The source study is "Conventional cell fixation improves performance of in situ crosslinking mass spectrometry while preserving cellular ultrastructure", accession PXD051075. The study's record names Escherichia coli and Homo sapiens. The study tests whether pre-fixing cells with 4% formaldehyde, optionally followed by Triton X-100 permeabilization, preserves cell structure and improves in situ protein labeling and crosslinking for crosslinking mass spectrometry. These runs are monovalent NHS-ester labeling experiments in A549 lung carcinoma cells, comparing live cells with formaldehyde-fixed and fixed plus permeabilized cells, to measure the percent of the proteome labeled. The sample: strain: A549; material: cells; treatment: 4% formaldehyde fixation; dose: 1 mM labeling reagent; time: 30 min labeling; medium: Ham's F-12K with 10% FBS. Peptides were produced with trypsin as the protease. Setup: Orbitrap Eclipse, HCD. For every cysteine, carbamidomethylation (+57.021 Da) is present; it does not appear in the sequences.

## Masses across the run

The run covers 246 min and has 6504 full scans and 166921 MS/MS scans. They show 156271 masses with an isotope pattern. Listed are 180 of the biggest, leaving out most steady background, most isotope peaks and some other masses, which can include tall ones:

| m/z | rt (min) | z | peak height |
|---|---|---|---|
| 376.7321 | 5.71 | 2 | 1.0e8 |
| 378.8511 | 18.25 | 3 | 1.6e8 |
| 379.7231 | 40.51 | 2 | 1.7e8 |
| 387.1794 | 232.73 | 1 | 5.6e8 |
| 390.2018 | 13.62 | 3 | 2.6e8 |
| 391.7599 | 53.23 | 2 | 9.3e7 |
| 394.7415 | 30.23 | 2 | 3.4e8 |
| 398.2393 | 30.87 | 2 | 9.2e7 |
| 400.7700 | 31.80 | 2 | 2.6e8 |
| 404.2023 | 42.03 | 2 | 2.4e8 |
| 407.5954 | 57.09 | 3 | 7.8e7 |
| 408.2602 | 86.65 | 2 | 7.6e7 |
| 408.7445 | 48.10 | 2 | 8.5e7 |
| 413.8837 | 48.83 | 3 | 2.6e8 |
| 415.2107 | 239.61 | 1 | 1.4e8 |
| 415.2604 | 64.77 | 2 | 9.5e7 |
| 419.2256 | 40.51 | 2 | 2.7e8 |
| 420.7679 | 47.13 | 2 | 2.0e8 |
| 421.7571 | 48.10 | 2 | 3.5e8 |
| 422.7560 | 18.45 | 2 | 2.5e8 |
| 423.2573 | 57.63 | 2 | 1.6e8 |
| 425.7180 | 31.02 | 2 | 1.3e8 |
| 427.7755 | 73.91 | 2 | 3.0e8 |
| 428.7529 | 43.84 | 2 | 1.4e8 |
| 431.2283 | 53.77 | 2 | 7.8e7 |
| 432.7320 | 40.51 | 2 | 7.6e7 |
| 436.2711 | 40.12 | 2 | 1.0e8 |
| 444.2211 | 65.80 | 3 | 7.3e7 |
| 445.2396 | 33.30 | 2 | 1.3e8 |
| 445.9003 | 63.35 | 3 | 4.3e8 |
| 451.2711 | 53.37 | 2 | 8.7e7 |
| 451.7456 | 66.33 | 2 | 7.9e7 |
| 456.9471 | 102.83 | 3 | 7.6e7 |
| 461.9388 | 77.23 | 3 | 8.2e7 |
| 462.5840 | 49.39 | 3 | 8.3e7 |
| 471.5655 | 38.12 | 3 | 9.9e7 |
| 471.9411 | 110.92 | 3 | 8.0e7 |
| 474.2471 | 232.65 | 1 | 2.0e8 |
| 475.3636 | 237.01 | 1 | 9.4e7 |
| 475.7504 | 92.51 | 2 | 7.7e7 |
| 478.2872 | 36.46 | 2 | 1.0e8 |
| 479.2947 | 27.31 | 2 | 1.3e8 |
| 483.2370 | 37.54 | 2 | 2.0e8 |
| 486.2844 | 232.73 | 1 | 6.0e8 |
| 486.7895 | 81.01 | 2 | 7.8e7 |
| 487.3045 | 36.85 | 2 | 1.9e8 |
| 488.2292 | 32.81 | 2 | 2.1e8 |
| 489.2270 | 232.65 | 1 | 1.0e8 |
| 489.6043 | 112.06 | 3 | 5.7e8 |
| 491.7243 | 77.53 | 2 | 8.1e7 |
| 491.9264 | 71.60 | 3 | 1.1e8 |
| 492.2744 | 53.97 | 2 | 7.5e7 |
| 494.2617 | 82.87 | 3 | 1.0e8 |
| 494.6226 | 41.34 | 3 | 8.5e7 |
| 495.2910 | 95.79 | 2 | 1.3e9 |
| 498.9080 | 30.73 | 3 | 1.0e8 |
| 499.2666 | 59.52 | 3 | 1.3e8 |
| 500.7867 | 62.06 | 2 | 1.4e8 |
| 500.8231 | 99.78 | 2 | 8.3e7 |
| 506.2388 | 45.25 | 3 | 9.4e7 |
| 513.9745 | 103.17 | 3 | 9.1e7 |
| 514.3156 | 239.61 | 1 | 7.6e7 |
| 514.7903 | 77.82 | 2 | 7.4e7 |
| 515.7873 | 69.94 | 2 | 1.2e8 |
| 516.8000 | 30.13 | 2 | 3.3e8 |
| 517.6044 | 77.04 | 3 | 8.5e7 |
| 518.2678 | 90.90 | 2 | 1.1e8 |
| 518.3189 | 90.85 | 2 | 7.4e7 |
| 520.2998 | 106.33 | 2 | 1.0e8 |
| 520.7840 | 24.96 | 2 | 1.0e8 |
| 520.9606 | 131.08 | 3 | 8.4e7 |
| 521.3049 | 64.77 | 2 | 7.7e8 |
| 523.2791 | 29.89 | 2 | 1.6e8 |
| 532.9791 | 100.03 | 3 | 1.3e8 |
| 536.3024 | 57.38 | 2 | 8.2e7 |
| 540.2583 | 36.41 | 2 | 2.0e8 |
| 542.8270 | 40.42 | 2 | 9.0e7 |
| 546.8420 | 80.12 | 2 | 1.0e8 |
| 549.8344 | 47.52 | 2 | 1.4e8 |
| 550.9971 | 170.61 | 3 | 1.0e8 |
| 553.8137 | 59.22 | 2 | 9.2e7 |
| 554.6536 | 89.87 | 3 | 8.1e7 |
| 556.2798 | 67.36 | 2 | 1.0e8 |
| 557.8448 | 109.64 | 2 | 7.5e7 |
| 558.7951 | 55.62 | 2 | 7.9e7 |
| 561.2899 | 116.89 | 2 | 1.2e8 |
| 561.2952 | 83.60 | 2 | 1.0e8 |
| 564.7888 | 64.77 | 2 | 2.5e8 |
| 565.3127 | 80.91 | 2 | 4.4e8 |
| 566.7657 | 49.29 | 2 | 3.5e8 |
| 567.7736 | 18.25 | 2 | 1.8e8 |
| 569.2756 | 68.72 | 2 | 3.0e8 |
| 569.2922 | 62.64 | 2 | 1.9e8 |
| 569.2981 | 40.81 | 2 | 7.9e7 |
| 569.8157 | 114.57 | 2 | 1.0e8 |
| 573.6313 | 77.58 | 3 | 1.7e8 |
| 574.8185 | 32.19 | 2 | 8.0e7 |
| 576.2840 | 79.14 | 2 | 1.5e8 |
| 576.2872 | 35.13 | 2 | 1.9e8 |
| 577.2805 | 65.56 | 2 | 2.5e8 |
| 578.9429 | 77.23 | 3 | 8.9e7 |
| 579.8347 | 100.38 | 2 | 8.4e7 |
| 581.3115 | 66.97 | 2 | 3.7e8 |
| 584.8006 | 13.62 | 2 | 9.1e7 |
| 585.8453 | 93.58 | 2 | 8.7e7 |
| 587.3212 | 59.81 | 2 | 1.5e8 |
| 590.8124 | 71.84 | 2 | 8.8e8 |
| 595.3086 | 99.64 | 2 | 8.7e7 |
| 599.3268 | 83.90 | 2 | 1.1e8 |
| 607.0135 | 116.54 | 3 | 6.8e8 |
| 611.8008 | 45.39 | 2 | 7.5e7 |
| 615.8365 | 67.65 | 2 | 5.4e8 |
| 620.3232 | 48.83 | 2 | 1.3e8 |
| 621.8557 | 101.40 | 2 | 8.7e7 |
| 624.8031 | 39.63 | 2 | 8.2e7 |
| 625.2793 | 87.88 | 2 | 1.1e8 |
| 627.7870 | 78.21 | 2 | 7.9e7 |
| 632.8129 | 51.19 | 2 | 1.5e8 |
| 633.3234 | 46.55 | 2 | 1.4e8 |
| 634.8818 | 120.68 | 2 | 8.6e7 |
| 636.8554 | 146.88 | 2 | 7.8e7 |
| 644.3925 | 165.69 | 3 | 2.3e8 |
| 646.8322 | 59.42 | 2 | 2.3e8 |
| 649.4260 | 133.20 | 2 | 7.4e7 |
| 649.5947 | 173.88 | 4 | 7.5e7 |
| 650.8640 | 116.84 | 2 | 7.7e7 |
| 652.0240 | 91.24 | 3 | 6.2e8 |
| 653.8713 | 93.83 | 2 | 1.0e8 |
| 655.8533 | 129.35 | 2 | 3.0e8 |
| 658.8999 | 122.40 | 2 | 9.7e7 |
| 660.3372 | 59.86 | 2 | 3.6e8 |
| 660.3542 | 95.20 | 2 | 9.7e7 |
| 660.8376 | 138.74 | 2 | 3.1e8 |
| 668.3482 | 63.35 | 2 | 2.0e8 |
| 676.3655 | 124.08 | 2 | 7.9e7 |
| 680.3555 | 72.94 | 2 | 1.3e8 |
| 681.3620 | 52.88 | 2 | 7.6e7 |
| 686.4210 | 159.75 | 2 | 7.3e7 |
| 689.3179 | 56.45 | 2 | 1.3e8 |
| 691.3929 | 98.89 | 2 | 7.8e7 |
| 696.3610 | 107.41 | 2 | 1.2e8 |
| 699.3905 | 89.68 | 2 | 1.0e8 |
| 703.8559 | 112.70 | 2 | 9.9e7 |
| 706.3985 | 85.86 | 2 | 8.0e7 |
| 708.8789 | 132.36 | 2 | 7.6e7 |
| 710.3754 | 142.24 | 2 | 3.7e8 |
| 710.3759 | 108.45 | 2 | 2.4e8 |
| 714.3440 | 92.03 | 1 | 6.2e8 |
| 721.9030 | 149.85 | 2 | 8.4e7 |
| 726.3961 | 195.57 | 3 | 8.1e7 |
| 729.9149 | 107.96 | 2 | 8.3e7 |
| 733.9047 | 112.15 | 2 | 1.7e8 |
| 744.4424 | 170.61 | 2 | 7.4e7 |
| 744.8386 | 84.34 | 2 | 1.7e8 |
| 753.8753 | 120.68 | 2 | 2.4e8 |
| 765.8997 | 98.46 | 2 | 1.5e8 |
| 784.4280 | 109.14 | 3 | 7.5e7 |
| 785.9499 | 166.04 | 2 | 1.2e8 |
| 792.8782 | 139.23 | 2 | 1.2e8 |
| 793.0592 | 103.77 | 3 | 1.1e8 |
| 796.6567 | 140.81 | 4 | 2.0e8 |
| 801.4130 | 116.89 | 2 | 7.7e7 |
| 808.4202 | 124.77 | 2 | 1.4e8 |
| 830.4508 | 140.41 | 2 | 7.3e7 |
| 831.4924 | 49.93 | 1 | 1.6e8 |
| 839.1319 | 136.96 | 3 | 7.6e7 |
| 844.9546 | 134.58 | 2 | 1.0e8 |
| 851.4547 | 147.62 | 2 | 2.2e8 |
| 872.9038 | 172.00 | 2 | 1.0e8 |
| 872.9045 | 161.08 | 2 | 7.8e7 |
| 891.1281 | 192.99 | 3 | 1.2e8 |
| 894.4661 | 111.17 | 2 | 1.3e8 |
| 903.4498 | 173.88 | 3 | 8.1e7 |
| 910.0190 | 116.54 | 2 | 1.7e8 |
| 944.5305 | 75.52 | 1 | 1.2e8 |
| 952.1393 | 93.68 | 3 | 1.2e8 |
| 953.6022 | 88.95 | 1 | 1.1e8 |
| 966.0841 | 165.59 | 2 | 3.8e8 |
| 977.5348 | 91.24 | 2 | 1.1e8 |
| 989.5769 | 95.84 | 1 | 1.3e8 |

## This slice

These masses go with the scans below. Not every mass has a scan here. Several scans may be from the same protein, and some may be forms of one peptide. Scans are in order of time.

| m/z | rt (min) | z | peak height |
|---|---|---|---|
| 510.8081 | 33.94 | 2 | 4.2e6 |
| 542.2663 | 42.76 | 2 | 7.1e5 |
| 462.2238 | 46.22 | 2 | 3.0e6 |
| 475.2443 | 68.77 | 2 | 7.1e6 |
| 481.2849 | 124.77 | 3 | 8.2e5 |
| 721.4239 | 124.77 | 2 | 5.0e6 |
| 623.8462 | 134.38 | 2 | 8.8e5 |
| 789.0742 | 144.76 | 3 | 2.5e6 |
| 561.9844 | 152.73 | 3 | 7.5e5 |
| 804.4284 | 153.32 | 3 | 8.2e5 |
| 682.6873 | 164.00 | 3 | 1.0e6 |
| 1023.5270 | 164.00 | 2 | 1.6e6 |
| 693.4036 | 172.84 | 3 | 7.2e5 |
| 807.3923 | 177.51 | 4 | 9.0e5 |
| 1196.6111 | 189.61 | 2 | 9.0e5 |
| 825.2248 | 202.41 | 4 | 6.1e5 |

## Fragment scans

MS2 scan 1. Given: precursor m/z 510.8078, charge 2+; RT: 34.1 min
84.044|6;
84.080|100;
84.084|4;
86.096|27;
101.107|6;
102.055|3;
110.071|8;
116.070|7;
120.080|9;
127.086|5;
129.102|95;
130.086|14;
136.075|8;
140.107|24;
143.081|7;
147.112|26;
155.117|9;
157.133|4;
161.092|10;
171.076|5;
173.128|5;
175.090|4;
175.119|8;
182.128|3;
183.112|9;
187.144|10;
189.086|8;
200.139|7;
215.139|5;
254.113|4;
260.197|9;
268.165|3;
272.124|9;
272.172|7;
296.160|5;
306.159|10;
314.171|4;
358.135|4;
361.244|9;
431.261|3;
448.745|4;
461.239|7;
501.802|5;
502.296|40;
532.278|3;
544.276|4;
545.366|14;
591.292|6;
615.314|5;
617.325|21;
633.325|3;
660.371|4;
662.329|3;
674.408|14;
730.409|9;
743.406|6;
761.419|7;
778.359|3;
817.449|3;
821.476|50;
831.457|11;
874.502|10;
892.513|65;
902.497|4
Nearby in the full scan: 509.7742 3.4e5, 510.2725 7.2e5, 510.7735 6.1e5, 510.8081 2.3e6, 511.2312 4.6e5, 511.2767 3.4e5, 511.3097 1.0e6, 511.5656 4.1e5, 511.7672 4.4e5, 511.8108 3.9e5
Fragment annotation:
84.044 → immonium E-H2O
84.080 → immonium K-NH3
86.096 → immonium L/I
101.107 → a1
102.055 → immonium E
120.080 → immonium F
129.102 → y1-H2O
130.086 → y1-NH3
147.112 → y1
260.197 → y2
501.802 → p-H2O²⁺
502.296 → p-NH3²⁺
615.314 → b5-H2O
633.325 → b5
743.406 → b6-H2O
761.419 → b6
874.502 → b7
892.513 → y7
Best candidate: KLDFEKIK
P(correct): 0.65
Alternative assignments: something else 0.35

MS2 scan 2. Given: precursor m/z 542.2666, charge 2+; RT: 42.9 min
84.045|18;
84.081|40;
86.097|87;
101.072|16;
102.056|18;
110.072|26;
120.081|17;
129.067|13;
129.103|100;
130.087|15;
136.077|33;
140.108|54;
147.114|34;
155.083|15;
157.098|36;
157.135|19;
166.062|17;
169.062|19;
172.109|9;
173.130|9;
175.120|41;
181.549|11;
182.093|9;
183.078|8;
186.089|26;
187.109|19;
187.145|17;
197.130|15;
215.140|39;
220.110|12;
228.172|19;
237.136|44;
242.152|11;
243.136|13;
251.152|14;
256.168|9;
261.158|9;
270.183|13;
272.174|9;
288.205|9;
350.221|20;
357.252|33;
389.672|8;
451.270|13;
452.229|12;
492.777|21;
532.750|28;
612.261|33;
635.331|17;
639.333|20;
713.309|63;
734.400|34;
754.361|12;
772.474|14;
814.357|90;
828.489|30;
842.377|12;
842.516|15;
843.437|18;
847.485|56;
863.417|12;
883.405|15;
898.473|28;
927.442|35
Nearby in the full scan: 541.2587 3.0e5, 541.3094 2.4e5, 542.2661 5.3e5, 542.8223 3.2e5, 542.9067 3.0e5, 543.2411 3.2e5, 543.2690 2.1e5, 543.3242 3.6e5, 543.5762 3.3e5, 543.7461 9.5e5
Fragment annotation:
86.097 → immonium L/I
129.103 → a2
136.077 → immonium Y
157.098 → b2
175.120 → y1
270.183 → b3
452.229 → y3
612.261 → y4
713.309 → y5
814.357 → y6
927.442 → y7
Best candidate: GVLTTCYNR
P(correct): 0.99
Alternative assignments: -

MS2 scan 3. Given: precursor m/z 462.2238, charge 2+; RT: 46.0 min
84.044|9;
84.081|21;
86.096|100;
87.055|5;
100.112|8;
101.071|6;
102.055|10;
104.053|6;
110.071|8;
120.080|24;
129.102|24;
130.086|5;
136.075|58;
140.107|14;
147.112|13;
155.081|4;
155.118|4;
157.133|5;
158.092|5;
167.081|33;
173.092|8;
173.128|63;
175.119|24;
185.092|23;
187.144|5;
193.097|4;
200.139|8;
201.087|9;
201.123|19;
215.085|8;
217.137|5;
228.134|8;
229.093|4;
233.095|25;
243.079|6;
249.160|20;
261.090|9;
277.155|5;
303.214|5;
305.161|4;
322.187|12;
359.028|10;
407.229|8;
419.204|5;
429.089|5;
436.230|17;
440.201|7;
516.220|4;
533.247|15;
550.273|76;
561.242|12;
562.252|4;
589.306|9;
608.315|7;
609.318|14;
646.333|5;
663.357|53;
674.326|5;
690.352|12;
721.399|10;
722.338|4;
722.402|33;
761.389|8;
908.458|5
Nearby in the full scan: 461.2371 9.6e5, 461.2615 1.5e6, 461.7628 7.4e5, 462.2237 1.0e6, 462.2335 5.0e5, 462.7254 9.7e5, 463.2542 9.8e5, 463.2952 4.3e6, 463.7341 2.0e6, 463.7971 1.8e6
Fragment annotation:
84.044 → immonium E-H2O
86.096 → immonium L/I
87.055 → immonium N
102.055 → a1
104.053 → immonium M
120.080 → immonium F
158.092 → y1-NH3
175.119 → y1
200.139 → int(IN-CO)
228.134 → int(IN)
229.093 → int(NN)
233.095 → a2
243.079 → b2-H2O
261.090 → b2
305.161 → y2-NH3
322.187 → y2
419.204 → y3-NH3
436.230 → y3
533.247 → y4-NH3
550.273 → y4
646.333 → y5-NH3
663.357 → y5
Best candidate: EMINNFR
P(correct): 0.99
Alternative assignments: -
Likely also present: YLAEFATGNDRK (3+), giving y1 147.112, b2 277.155, y2 303.214, y5 589.306, y6 690.352, y7 761.389, y8 908.458

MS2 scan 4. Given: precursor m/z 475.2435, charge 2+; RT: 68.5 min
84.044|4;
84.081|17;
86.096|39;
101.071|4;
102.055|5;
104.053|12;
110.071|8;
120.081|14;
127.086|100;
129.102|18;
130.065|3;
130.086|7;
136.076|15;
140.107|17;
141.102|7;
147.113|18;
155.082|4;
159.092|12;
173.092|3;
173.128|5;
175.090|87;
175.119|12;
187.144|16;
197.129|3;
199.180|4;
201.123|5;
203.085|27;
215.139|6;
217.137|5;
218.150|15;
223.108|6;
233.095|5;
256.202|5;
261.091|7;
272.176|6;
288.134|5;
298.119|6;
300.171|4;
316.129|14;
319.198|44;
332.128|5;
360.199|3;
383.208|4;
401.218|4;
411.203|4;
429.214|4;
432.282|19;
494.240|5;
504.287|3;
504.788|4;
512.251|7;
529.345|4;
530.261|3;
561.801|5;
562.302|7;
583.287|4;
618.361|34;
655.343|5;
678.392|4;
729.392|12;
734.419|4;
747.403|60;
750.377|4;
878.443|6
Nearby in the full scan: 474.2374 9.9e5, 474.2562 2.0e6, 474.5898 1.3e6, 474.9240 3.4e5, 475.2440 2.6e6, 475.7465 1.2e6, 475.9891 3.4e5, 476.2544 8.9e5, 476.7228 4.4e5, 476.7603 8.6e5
Fragment annotation:
84.044 → immonium E-H2O
84.081 → immonium K-NH3
86.096 → immonium L/I
102.055 → immonium E
104.053 → immonium M
129.102 → y1-H2O
130.086 → y1-NH3
147.113 → y1
155.082 → int(TA-H2O)
159.092 → immonium W
173.092 → int(TA)
175.090 → a2
187.144 → int(IT-CO)
197.129 → int(IT-H2O)
201.123 → y2-NH3
203.085 → b2
215.139 → int(IT)
218.150 → y2
233.095 → int(ME-CO)
261.091 → int(ME)
272.176 → int(WI-CO)
288.134 → int(EW-CO)
298.119 → int(EW-H2O)
300.171 → int(WI)
316.129 → int(EW)
319.198 → y3
332.128 → b3
383.208 → int(WIT-H2O)
401.218 → int(WIT)
411.203 → int(EWI-H2O)
429.214 → int(EWI)
432.282 → y4
530.261 → int(EWIT)
618.361 → y5
729.392 → y6-H2O
747.403 → y6
878.443 → y7
Best candidate: AMEWITAK
P(correct): 0.99
Alternative assignments: -

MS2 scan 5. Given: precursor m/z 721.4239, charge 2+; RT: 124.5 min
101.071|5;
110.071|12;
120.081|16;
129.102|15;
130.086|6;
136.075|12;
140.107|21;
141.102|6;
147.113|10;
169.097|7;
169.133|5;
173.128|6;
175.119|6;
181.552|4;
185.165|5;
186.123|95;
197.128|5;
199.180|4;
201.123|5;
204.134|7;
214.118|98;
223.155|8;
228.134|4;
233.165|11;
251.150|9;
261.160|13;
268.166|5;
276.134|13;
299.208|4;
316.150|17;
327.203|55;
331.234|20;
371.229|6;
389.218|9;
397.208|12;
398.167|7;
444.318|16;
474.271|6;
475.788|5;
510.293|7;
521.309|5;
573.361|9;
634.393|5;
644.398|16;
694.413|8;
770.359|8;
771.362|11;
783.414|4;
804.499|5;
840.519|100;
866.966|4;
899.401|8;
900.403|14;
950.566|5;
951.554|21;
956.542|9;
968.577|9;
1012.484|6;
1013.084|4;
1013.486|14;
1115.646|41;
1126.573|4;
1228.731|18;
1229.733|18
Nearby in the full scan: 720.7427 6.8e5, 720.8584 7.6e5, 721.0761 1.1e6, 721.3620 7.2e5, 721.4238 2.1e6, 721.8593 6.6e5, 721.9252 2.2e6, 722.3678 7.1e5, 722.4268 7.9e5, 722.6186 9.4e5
Fragment annotation:
101.071 → immonium Q
120.081 → immonium F
129.102 → y1-H2O
130.086 → y1-NH3
147.113 → y1
169.133 → int(PV-CO)
186.123 → a2
197.128 → int(PV)
214.118 → b2
233.165 → int(IF-CO)
261.160 → int(IF)
268.166 → int(PVA)
276.134 → int(FQ)
299.208 → a3
327.203 → b3
331.234 → y2
389.218 → int(IFQ)
397.208 → int(PVAE)
444.318 → y3
474.271 → b4
475.788 → y8-H2O²⁺
510.293 → int(PVAEL)
573.361 → y4
644.398 → y5
694.413 → int(PVAELK(+56.03))
840.519 → y7
950.566 → y8-H2O
951.554 → y8-NH3
968.577 → y8
1115.646 → y9
1228.731 → y10
1229.733 → y10 M+1
Best candidate: NVIFQPVAELK(+56.03)K
P(correct): 0.90
Alternative assignments: -

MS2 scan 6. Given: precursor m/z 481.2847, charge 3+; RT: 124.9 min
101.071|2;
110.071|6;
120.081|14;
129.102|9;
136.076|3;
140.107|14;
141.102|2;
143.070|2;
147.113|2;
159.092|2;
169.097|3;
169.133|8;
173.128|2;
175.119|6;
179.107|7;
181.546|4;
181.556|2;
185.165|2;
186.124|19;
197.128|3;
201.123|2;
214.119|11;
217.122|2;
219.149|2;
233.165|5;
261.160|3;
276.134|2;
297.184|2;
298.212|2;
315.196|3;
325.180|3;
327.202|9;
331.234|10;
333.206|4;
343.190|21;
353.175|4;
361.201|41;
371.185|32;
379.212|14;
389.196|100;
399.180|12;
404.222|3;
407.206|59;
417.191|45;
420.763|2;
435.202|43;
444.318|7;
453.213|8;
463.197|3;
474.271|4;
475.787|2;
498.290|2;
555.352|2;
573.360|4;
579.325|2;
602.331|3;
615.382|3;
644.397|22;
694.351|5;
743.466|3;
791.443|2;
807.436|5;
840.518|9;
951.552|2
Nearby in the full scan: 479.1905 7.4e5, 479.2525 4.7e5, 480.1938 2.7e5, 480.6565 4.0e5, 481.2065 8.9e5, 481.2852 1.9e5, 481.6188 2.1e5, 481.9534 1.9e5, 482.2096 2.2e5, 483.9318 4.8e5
The same neutral mass as scan 5, at another charge and at about the same time. Recurring here: that scan's b3, b4, y1, y2, y3, y4, y5 and y7.
Fragment annotation:
101.071 → immonium Q
120.081 → immonium F
129.102 → y1-H2O
147.113 → y1
186.124 → a2
214.119 → b2
327.202 → b3
331.234 → y2
420.763 → y7²⁺
444.318 → y3
474.271 → b4
475.787 → y8-H2O²⁺
555.352 → y4-H2O
573.360 → y4
602.331 → b5
644.397 → y5
743.466 → y6
840.518 → y7
951.552 → y8-NH3
Best candidate: NVIFQPVAELK(+56.03)K
P(correct): 0.90
Alternative assignments: -

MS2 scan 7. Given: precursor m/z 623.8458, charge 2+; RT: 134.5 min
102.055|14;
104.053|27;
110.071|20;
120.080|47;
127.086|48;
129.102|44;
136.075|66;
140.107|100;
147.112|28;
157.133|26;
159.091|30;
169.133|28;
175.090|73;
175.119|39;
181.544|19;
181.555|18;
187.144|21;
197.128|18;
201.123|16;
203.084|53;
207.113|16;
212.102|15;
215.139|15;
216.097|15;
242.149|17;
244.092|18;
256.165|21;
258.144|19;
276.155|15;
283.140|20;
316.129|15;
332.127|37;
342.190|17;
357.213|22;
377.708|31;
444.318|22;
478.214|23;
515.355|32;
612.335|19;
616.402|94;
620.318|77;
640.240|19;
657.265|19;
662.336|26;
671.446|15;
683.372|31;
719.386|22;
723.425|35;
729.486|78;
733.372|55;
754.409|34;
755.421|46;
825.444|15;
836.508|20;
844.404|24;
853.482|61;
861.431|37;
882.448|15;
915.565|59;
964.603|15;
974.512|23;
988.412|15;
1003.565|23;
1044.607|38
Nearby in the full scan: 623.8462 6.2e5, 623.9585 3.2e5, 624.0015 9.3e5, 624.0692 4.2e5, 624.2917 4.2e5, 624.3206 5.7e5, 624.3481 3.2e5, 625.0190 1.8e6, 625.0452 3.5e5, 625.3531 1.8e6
Against scan 4, the neutral mass is about 297.20 Da heavier. The peaks in common include scan 4's b2, b3 and y1. Shifted by that mass: scan 4's y2 to 515.355 (y4 here), y3 to 616.402 (y5 here), y4 to 729.486 (y6 here), y5 to 915.565 (y7 here), y6 to 1044.607 (y8 here).
Fragment annotation:
102.055 → immonium E
104.053 → immonium M
129.102 → y1-H2O
147.112 → y1
159.091 → immonium W
175.090 → a2
203.084 → b2
332.127 → b3
357.213 → int(TAK(+56.03))
444.318 → y3
515.355 → y4
616.402 → y5
729.486 → y6
915.565 → y7
1044.607 → y8
Best candidate: AMEWITAK(+56.03)LK
P(correct): 0.90
Alternative assignments: -

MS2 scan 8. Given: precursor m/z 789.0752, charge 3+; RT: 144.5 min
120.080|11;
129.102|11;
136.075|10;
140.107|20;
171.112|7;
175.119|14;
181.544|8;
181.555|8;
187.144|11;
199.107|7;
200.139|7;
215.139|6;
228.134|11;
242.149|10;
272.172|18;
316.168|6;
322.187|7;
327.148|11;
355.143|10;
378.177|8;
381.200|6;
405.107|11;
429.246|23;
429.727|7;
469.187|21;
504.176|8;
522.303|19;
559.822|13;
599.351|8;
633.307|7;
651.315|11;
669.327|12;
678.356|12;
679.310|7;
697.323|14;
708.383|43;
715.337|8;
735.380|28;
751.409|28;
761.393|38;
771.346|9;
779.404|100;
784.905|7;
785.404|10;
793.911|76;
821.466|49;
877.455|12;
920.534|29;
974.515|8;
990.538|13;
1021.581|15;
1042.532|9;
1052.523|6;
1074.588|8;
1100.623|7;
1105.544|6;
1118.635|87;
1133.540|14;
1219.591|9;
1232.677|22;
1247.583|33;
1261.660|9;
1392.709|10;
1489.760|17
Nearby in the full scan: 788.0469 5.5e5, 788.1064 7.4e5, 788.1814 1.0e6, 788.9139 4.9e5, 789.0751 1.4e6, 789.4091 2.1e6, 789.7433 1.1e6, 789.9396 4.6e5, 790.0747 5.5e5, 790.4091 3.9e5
Fragment annotation:
120.080 → immonium F
136.075 → immonium Y
171.112 → int(TP-CO)
175.119 → y1
187.144 → int(LT-CO)
199.107 → int(TP)
215.139 → int(LT)
322.187 → y2
355.143 → int(PPC)
381.200 → b7-H2O²⁺
429.727 → b8-H2O²⁺
469.187 → int(PPCN)
522.303 → y4
559.822 → y9²⁺
678.356 → b6
708.383 → y5
751.409 → a7
761.393 → b7-H2O
779.404 → b7
784.905 → y13-H2O²⁺
785.404 → y13-NH3²⁺
793.911 → y13²⁺
821.466 → y6
920.534 → y7
1021.581 → y8
1100.623 → y9-H2O
1105.544 → a10
1118.635 → y9
1133.540 → b10
1219.591 → a11
1232.677 → y10
1247.583 → b11
1392.709 → y11
1489.760 → y12
Best candidate: YRGSLTTPPCNPTVLWTVFR
P(correct): 0.99
Alternative assignments: -

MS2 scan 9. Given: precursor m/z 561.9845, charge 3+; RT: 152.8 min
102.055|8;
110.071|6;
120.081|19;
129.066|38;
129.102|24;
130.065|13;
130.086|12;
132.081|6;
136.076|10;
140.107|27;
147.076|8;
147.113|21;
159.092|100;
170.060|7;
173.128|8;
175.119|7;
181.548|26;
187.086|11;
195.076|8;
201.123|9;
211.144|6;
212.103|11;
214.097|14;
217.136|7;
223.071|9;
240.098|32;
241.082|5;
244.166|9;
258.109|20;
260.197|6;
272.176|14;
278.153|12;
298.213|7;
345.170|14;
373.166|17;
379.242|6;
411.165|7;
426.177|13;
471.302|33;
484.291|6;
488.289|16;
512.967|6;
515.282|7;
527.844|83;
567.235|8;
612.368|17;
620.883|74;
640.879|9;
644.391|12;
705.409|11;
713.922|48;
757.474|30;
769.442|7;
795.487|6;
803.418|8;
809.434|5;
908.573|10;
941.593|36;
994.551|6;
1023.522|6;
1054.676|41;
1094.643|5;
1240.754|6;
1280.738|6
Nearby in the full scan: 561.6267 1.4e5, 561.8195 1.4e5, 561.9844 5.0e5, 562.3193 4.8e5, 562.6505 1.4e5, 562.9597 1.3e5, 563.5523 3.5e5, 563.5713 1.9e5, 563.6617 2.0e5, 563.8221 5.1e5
Fragment annotation:
102.055 → a1
129.102 → y1-H2O
130.086 → y1-NH3
147.113 → y1
159.092 → immonium W
211.144 → int(PL)
240.098 → b2-H2O
241.082 → b2-NH3
258.109 → b2
278.153 → y2
298.213 → int(LK(+56.03))
345.170 → int(WW-CO)
373.166 → int(WW)
379.242 → y6²⁺
426.177 → b3-H2O
471.302 → y7²⁺
484.291 → int(WLK(+56.03))
488.289 → y4
527.844 → y8²⁺
612.368 → y9-NH3²⁺
620.883 → y9²⁺
644.391 → y5
705.409 → y10-NH3²⁺
713.922 → y10²⁺
757.474 → y6
769.442 → y11-NH3²⁺
941.593 → y7
1023.522 → b7-NH3
1054.676 → y8
1240.754 → y9
Best candidate: EQWWLK(+56.03)LRPLMK
P(correct): 0.90
Alternative assignments: -

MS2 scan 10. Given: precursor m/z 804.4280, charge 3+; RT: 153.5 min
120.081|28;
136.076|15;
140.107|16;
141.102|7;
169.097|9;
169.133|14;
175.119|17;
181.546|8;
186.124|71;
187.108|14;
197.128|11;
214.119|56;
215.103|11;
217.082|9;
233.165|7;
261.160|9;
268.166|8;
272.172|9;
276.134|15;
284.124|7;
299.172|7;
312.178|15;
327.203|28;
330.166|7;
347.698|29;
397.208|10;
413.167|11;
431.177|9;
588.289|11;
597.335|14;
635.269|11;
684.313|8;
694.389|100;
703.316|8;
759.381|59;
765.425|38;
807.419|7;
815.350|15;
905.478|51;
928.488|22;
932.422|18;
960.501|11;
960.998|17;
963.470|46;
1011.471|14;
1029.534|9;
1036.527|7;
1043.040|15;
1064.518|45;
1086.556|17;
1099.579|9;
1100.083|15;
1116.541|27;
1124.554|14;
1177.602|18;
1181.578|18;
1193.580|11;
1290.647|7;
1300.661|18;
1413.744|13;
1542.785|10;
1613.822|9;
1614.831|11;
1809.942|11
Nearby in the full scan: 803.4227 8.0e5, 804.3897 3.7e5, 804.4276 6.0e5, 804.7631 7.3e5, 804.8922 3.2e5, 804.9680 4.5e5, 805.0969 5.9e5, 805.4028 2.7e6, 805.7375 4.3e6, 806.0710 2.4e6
Against scan 5, this peptide measures about 969.43 Da heavier. Shared peaks include scan 5's b2 and b3. Moved by the same mass: that scan's y1 to 1116.541 (y8 here), y2 to 1300.661 (y9 here), y3 to 1413.744 (y10 here), y4 to 1542.785 (y11 here), y5 to 1613.822 (y12 here).
Fragment annotation:
120.081 → immonium F
175.119 → y1
186.124 → a2
214.119 → b2
268.166 → int(PVA)
312.178 → y2
327.203 → b3
397.208 → int(PVAE)
588.289 → y4
703.316 → y5
807.419 → y12²⁺
905.478 → y14²⁺
932.422 → y7
960.501 → y15-H2O²⁺
960.998 → y15-NH3²⁺
1043.040 → y16²⁺
1099.579 → y17²⁺
1100.083 → y17²⁺ M+1
1116.541 → y8
1300.661 → y9
1413.744 → y10
1542.785 → y11
1613.822 → y12
1614.831 → y12 M+1
1809.942 → y14
Best candidate: NVIFQPVAELK(+56.03)K(+56.03)QTDFEHR
P(correct): 0.90
Alternative assignments: -

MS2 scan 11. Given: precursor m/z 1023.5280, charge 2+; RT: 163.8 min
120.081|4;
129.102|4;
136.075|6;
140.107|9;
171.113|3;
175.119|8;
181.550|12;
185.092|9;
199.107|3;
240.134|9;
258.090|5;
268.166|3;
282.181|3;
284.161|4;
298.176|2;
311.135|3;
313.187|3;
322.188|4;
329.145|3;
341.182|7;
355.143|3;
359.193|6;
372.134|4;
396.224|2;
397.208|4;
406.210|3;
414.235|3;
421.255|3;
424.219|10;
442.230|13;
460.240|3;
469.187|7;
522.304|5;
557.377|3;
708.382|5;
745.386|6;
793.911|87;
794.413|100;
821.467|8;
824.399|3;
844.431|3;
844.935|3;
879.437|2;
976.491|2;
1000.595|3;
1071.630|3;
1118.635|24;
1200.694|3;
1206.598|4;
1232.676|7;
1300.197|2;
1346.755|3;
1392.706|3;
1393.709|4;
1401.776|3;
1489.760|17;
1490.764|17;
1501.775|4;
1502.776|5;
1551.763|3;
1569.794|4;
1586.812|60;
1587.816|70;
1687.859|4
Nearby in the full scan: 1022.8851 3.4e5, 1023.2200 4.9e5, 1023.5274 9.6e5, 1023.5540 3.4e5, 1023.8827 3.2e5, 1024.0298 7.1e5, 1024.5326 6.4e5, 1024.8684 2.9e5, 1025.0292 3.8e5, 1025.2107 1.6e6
Compared with scan 8, the neutral mass is about 319.16 Da lighter. The peaks in common include scan 8's y4, y5, y6, y9, y10, y11, y12 and y13²⁺. Shifted by that mass: that scan's b6 to 359.193 (b4 here), b7 to 460.240 (b5 here).
Fragment annotation:
120.081 → immonium F
171.113 → int(TP-CO)
175.119 → y1
199.107 → int(TP)
240.134 → b3-H2O
258.090 → int(PC)
298.176 → int(PTV)
322.188 → y2
341.182 → b4-H2O
355.143 → int(PPC)
359.193 → b4
372.134 → int(PCN)
397.208 → int(TTPP)
421.255 → y3
442.230 → b5-H2O
460.240 → b5
469.187 → int(PPCN)
522.304 → y4
708.382 → y5
745.386 → y12²⁺
793.911 → y13²⁺
794.413 → y13²⁺ M+1
821.467 → y6
844.431 → y14²⁺
844.935 → y14²⁺ M+1
1118.635 → y9
1232.676 → y10
1392.706 → y11
1393.709 → y11 M+1
1489.760 → y12
1490.764 → y12 M+1
1569.794 → y13-NH3
1586.812 → y13
1587.816 → y13 M+1
1687.859 → y14
Best candidate: GSLTTPPCNPTVLWTVFR
P(correct): 0.99
Alternative assignments: -

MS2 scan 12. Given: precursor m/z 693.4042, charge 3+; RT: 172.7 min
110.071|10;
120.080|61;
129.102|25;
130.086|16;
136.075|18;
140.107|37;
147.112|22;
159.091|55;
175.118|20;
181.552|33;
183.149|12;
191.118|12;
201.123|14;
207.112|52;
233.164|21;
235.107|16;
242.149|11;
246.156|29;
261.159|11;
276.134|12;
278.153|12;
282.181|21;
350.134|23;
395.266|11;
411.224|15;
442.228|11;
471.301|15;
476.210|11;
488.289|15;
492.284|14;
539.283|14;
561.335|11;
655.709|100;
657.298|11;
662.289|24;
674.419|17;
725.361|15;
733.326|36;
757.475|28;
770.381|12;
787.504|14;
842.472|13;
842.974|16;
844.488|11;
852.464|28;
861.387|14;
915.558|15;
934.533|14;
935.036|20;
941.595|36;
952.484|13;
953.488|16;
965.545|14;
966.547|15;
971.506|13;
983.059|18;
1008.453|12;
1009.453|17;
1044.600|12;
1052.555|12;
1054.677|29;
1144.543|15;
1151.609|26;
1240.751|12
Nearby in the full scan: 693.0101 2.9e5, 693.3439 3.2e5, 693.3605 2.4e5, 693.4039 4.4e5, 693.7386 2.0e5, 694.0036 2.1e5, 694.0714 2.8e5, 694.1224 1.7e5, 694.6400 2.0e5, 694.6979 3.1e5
Compared with scan 9, the neutral mass is about 394.26 Da heavier. The peaks in common include that scan's y1, y2, y4, y6, y7, y7²⁺, y8 and y9.
Fragment annotation:
129.102 → y1-H2O
130.086 → y1-NH3
147.112 → y1
159.091 → immonium W
183.149 → a2
278.153 → y2
395.266 → b3
411.224 → int(PK(+56.03)E)
442.228 → int(K(+56.03)EQ)
471.301 → y7²⁺
488.289 → y4
539.283 → int(PK(+56.03)EQ)
655.709 → y14³⁺
725.361 → int(PK(+56.03)EQW)
757.475 → y6
842.472 → y12²⁺
842.974 → y12²⁺ M+1
844.488 → b12²⁺
934.533 → y13²⁺
935.036 → y13²⁺ M+1
941.595 → y7
966.547 → b14²⁺
983.059 → y14²⁺
1054.677 → y8
1240.751 → y9
Best candidate: IPK(+56.03)EQWWLK(+56.03)LRPLMK
P(correct): 0.90
Alternative assignments: -

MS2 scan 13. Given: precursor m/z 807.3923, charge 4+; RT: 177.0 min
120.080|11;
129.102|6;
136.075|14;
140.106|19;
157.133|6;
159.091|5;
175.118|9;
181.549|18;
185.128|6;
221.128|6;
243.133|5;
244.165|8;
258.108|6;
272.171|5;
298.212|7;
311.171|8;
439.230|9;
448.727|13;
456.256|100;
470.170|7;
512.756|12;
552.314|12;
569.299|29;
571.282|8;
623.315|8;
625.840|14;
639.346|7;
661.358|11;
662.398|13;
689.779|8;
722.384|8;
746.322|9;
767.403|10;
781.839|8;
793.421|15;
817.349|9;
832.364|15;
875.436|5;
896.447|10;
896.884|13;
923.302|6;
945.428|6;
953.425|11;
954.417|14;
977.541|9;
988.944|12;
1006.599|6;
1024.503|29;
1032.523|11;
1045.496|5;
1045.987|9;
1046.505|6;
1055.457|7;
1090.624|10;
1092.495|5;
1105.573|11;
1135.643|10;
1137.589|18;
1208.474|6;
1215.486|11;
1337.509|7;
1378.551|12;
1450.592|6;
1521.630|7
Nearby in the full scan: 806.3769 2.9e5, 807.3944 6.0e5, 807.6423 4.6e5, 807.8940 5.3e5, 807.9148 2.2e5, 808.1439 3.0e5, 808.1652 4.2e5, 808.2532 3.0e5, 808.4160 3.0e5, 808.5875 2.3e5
Fragment annotation:
136.075 → immonium Y
157.133 → int(LA-CO)
175.118 → y1
185.128 → int(LA)
243.133 → int(LE)
258.108 → int(QE)
272.171 → y2
298.212 → int(LLA)
311.171 → b3
439.230 → b4
456.256 → y4
552.314 → b5
571.282 → y5
639.346 → b6
689.779 → y11²⁺
746.322 → y12²⁺
767.403 → b7
781.839 → y13²⁺
817.349 → y7
832.364 → y14²⁺
896.447 → b8
896.884 → y15²⁺
953.425 → y16²⁺
954.417 → y8
988.944 → y17²⁺
1024.503 → b9
1045.496 → y18²⁺
1055.457 → y9
1137.589 → b10
1215.486 → y10
1378.551 → y11
Best candidate: NPVQISQEQLLALETALYCTHMDDPSPR
P(correct): 0.90
Alternative assignments: PNVQISQEQLLALETALYCTHMDDPSPR 0.10
Two adjacent residues could be the other way round.

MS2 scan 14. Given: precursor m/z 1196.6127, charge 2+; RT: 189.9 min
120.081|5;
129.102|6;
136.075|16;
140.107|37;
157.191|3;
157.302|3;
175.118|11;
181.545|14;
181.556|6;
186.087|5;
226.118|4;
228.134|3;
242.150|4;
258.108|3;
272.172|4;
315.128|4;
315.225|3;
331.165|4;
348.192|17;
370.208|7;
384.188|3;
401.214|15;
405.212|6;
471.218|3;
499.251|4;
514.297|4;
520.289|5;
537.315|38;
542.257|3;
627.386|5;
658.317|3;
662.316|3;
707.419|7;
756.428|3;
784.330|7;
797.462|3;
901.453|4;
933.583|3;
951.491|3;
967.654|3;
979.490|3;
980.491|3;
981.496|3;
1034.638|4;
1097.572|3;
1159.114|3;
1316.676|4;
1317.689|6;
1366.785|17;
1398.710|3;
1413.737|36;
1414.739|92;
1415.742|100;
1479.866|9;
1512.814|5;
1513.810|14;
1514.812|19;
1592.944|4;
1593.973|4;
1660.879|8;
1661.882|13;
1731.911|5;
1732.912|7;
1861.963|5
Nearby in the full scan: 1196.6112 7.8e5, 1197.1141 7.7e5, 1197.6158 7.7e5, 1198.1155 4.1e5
Fragment annotation:
120.081 → immonium F
136.075 → immonium Y
175.118 → y1
315.128 → int(GQE)
331.165 → b2-NH3
348.192 → b2
370.208 → int(K(+56.03)GQ)
384.188 → y3-NH3
401.214 → y3
405.212 → b3
499.251 → int(K(+56.03)GQE)
514.297 → y4
627.386 → y5
658.317 → int(PGFNIE)
662.316 → b5
756.428 → y6
951.491 → a8
979.490 → b8
980.491 → b8 M+1
981.496 → b8 M+2
1316.676 → y11
1317.689 → y11 M+1
1413.737 → y12
1512.814 → y13
Best candidate: YK(+56.03)GQEAFVPGFNIEELLPER
P(correct): 0.80
Alternative assignments: something else 0.20

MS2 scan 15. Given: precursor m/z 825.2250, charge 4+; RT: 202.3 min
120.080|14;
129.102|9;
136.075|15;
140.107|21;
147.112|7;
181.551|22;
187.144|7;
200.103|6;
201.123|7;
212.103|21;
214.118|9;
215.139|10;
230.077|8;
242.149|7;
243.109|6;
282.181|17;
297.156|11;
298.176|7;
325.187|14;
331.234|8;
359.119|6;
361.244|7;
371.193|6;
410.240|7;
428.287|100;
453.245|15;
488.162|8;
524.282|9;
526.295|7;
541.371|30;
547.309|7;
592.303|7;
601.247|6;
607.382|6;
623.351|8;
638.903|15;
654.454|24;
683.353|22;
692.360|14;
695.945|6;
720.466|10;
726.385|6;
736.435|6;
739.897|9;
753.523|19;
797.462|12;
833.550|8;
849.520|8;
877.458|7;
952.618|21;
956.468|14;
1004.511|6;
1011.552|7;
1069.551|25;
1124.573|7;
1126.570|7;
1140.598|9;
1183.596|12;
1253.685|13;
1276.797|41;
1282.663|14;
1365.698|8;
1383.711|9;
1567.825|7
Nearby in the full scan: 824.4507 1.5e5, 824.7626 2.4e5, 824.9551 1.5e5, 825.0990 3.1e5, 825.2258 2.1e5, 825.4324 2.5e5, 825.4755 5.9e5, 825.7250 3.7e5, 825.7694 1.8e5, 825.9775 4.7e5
Fragment annotation: nothing assigned
Best candidate: no peptide assigned
Seems to contain ions of: LEQLNQYPDFNNYLIFVLTK (3+), giving y1 147.112, y3 361.244, b3 371.193, y5 607.382, y6 720.466, y7 833.550

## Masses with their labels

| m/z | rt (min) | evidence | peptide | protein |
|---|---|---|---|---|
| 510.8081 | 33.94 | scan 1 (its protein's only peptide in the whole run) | KLDFEKIK (uncertain) | PCDHB4, if the peptide is right (rests on one peptide) |
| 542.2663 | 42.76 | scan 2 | GVLTTCYNR | EIPR1 |
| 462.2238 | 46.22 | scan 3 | EMINNFR | CA12 |
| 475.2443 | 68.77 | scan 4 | AMEWITAK | PFKP |
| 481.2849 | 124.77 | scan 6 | NVIFQPVAELK(+56.03)K | PFKP |
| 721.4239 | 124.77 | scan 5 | NVIFQPVAELK(+56.03)K | PFKP |
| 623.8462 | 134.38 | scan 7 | AMEWITAK(+56.03)LK | PFKP |
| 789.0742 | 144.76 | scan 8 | YRGSLTTPPCNPTVLWTVFR | CA12 |
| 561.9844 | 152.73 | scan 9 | EQWWLK(+56.03)LRPLMK | PFKP |
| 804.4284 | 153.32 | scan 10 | NVIFQPVAELK(+56.03)K(+56.03)QTDFEHR | PFKP |
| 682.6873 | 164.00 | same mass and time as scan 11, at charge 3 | GSLTTPPCNPTVLWTVFR | CA12 |
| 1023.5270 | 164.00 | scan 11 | GSLTTPPCNPTVLWTVFR | CA12 |
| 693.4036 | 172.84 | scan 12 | IPK(+56.03)EQWWLK(+56.03)LRPLMK | PFKP |
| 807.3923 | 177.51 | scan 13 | NPVQISQEQLLALETALYCTHMDDPSPR | CA12 |
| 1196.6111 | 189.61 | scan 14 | YK(+56.03)GQEAFVPGFNIEELLPER (uncertain) | CA12, if the peptide is right |
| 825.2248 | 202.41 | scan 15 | unknown | - |

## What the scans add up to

- Scans 3, 8, 11 and 13: 4 peptides of Carbonic anhydrase 12 (CA12, O43570). These scans cover residues 221-275 of its 354 residues. Scan 14 may belong here too.
- Scans 4, 5, 6, 7, 9, 10 and 12: 6 peptides of ATP-dependent 6-phosphofructokinase, platelet type (PFKP, Q01813). These scans cover residues 693-702 and 726-759 of its 784 residues.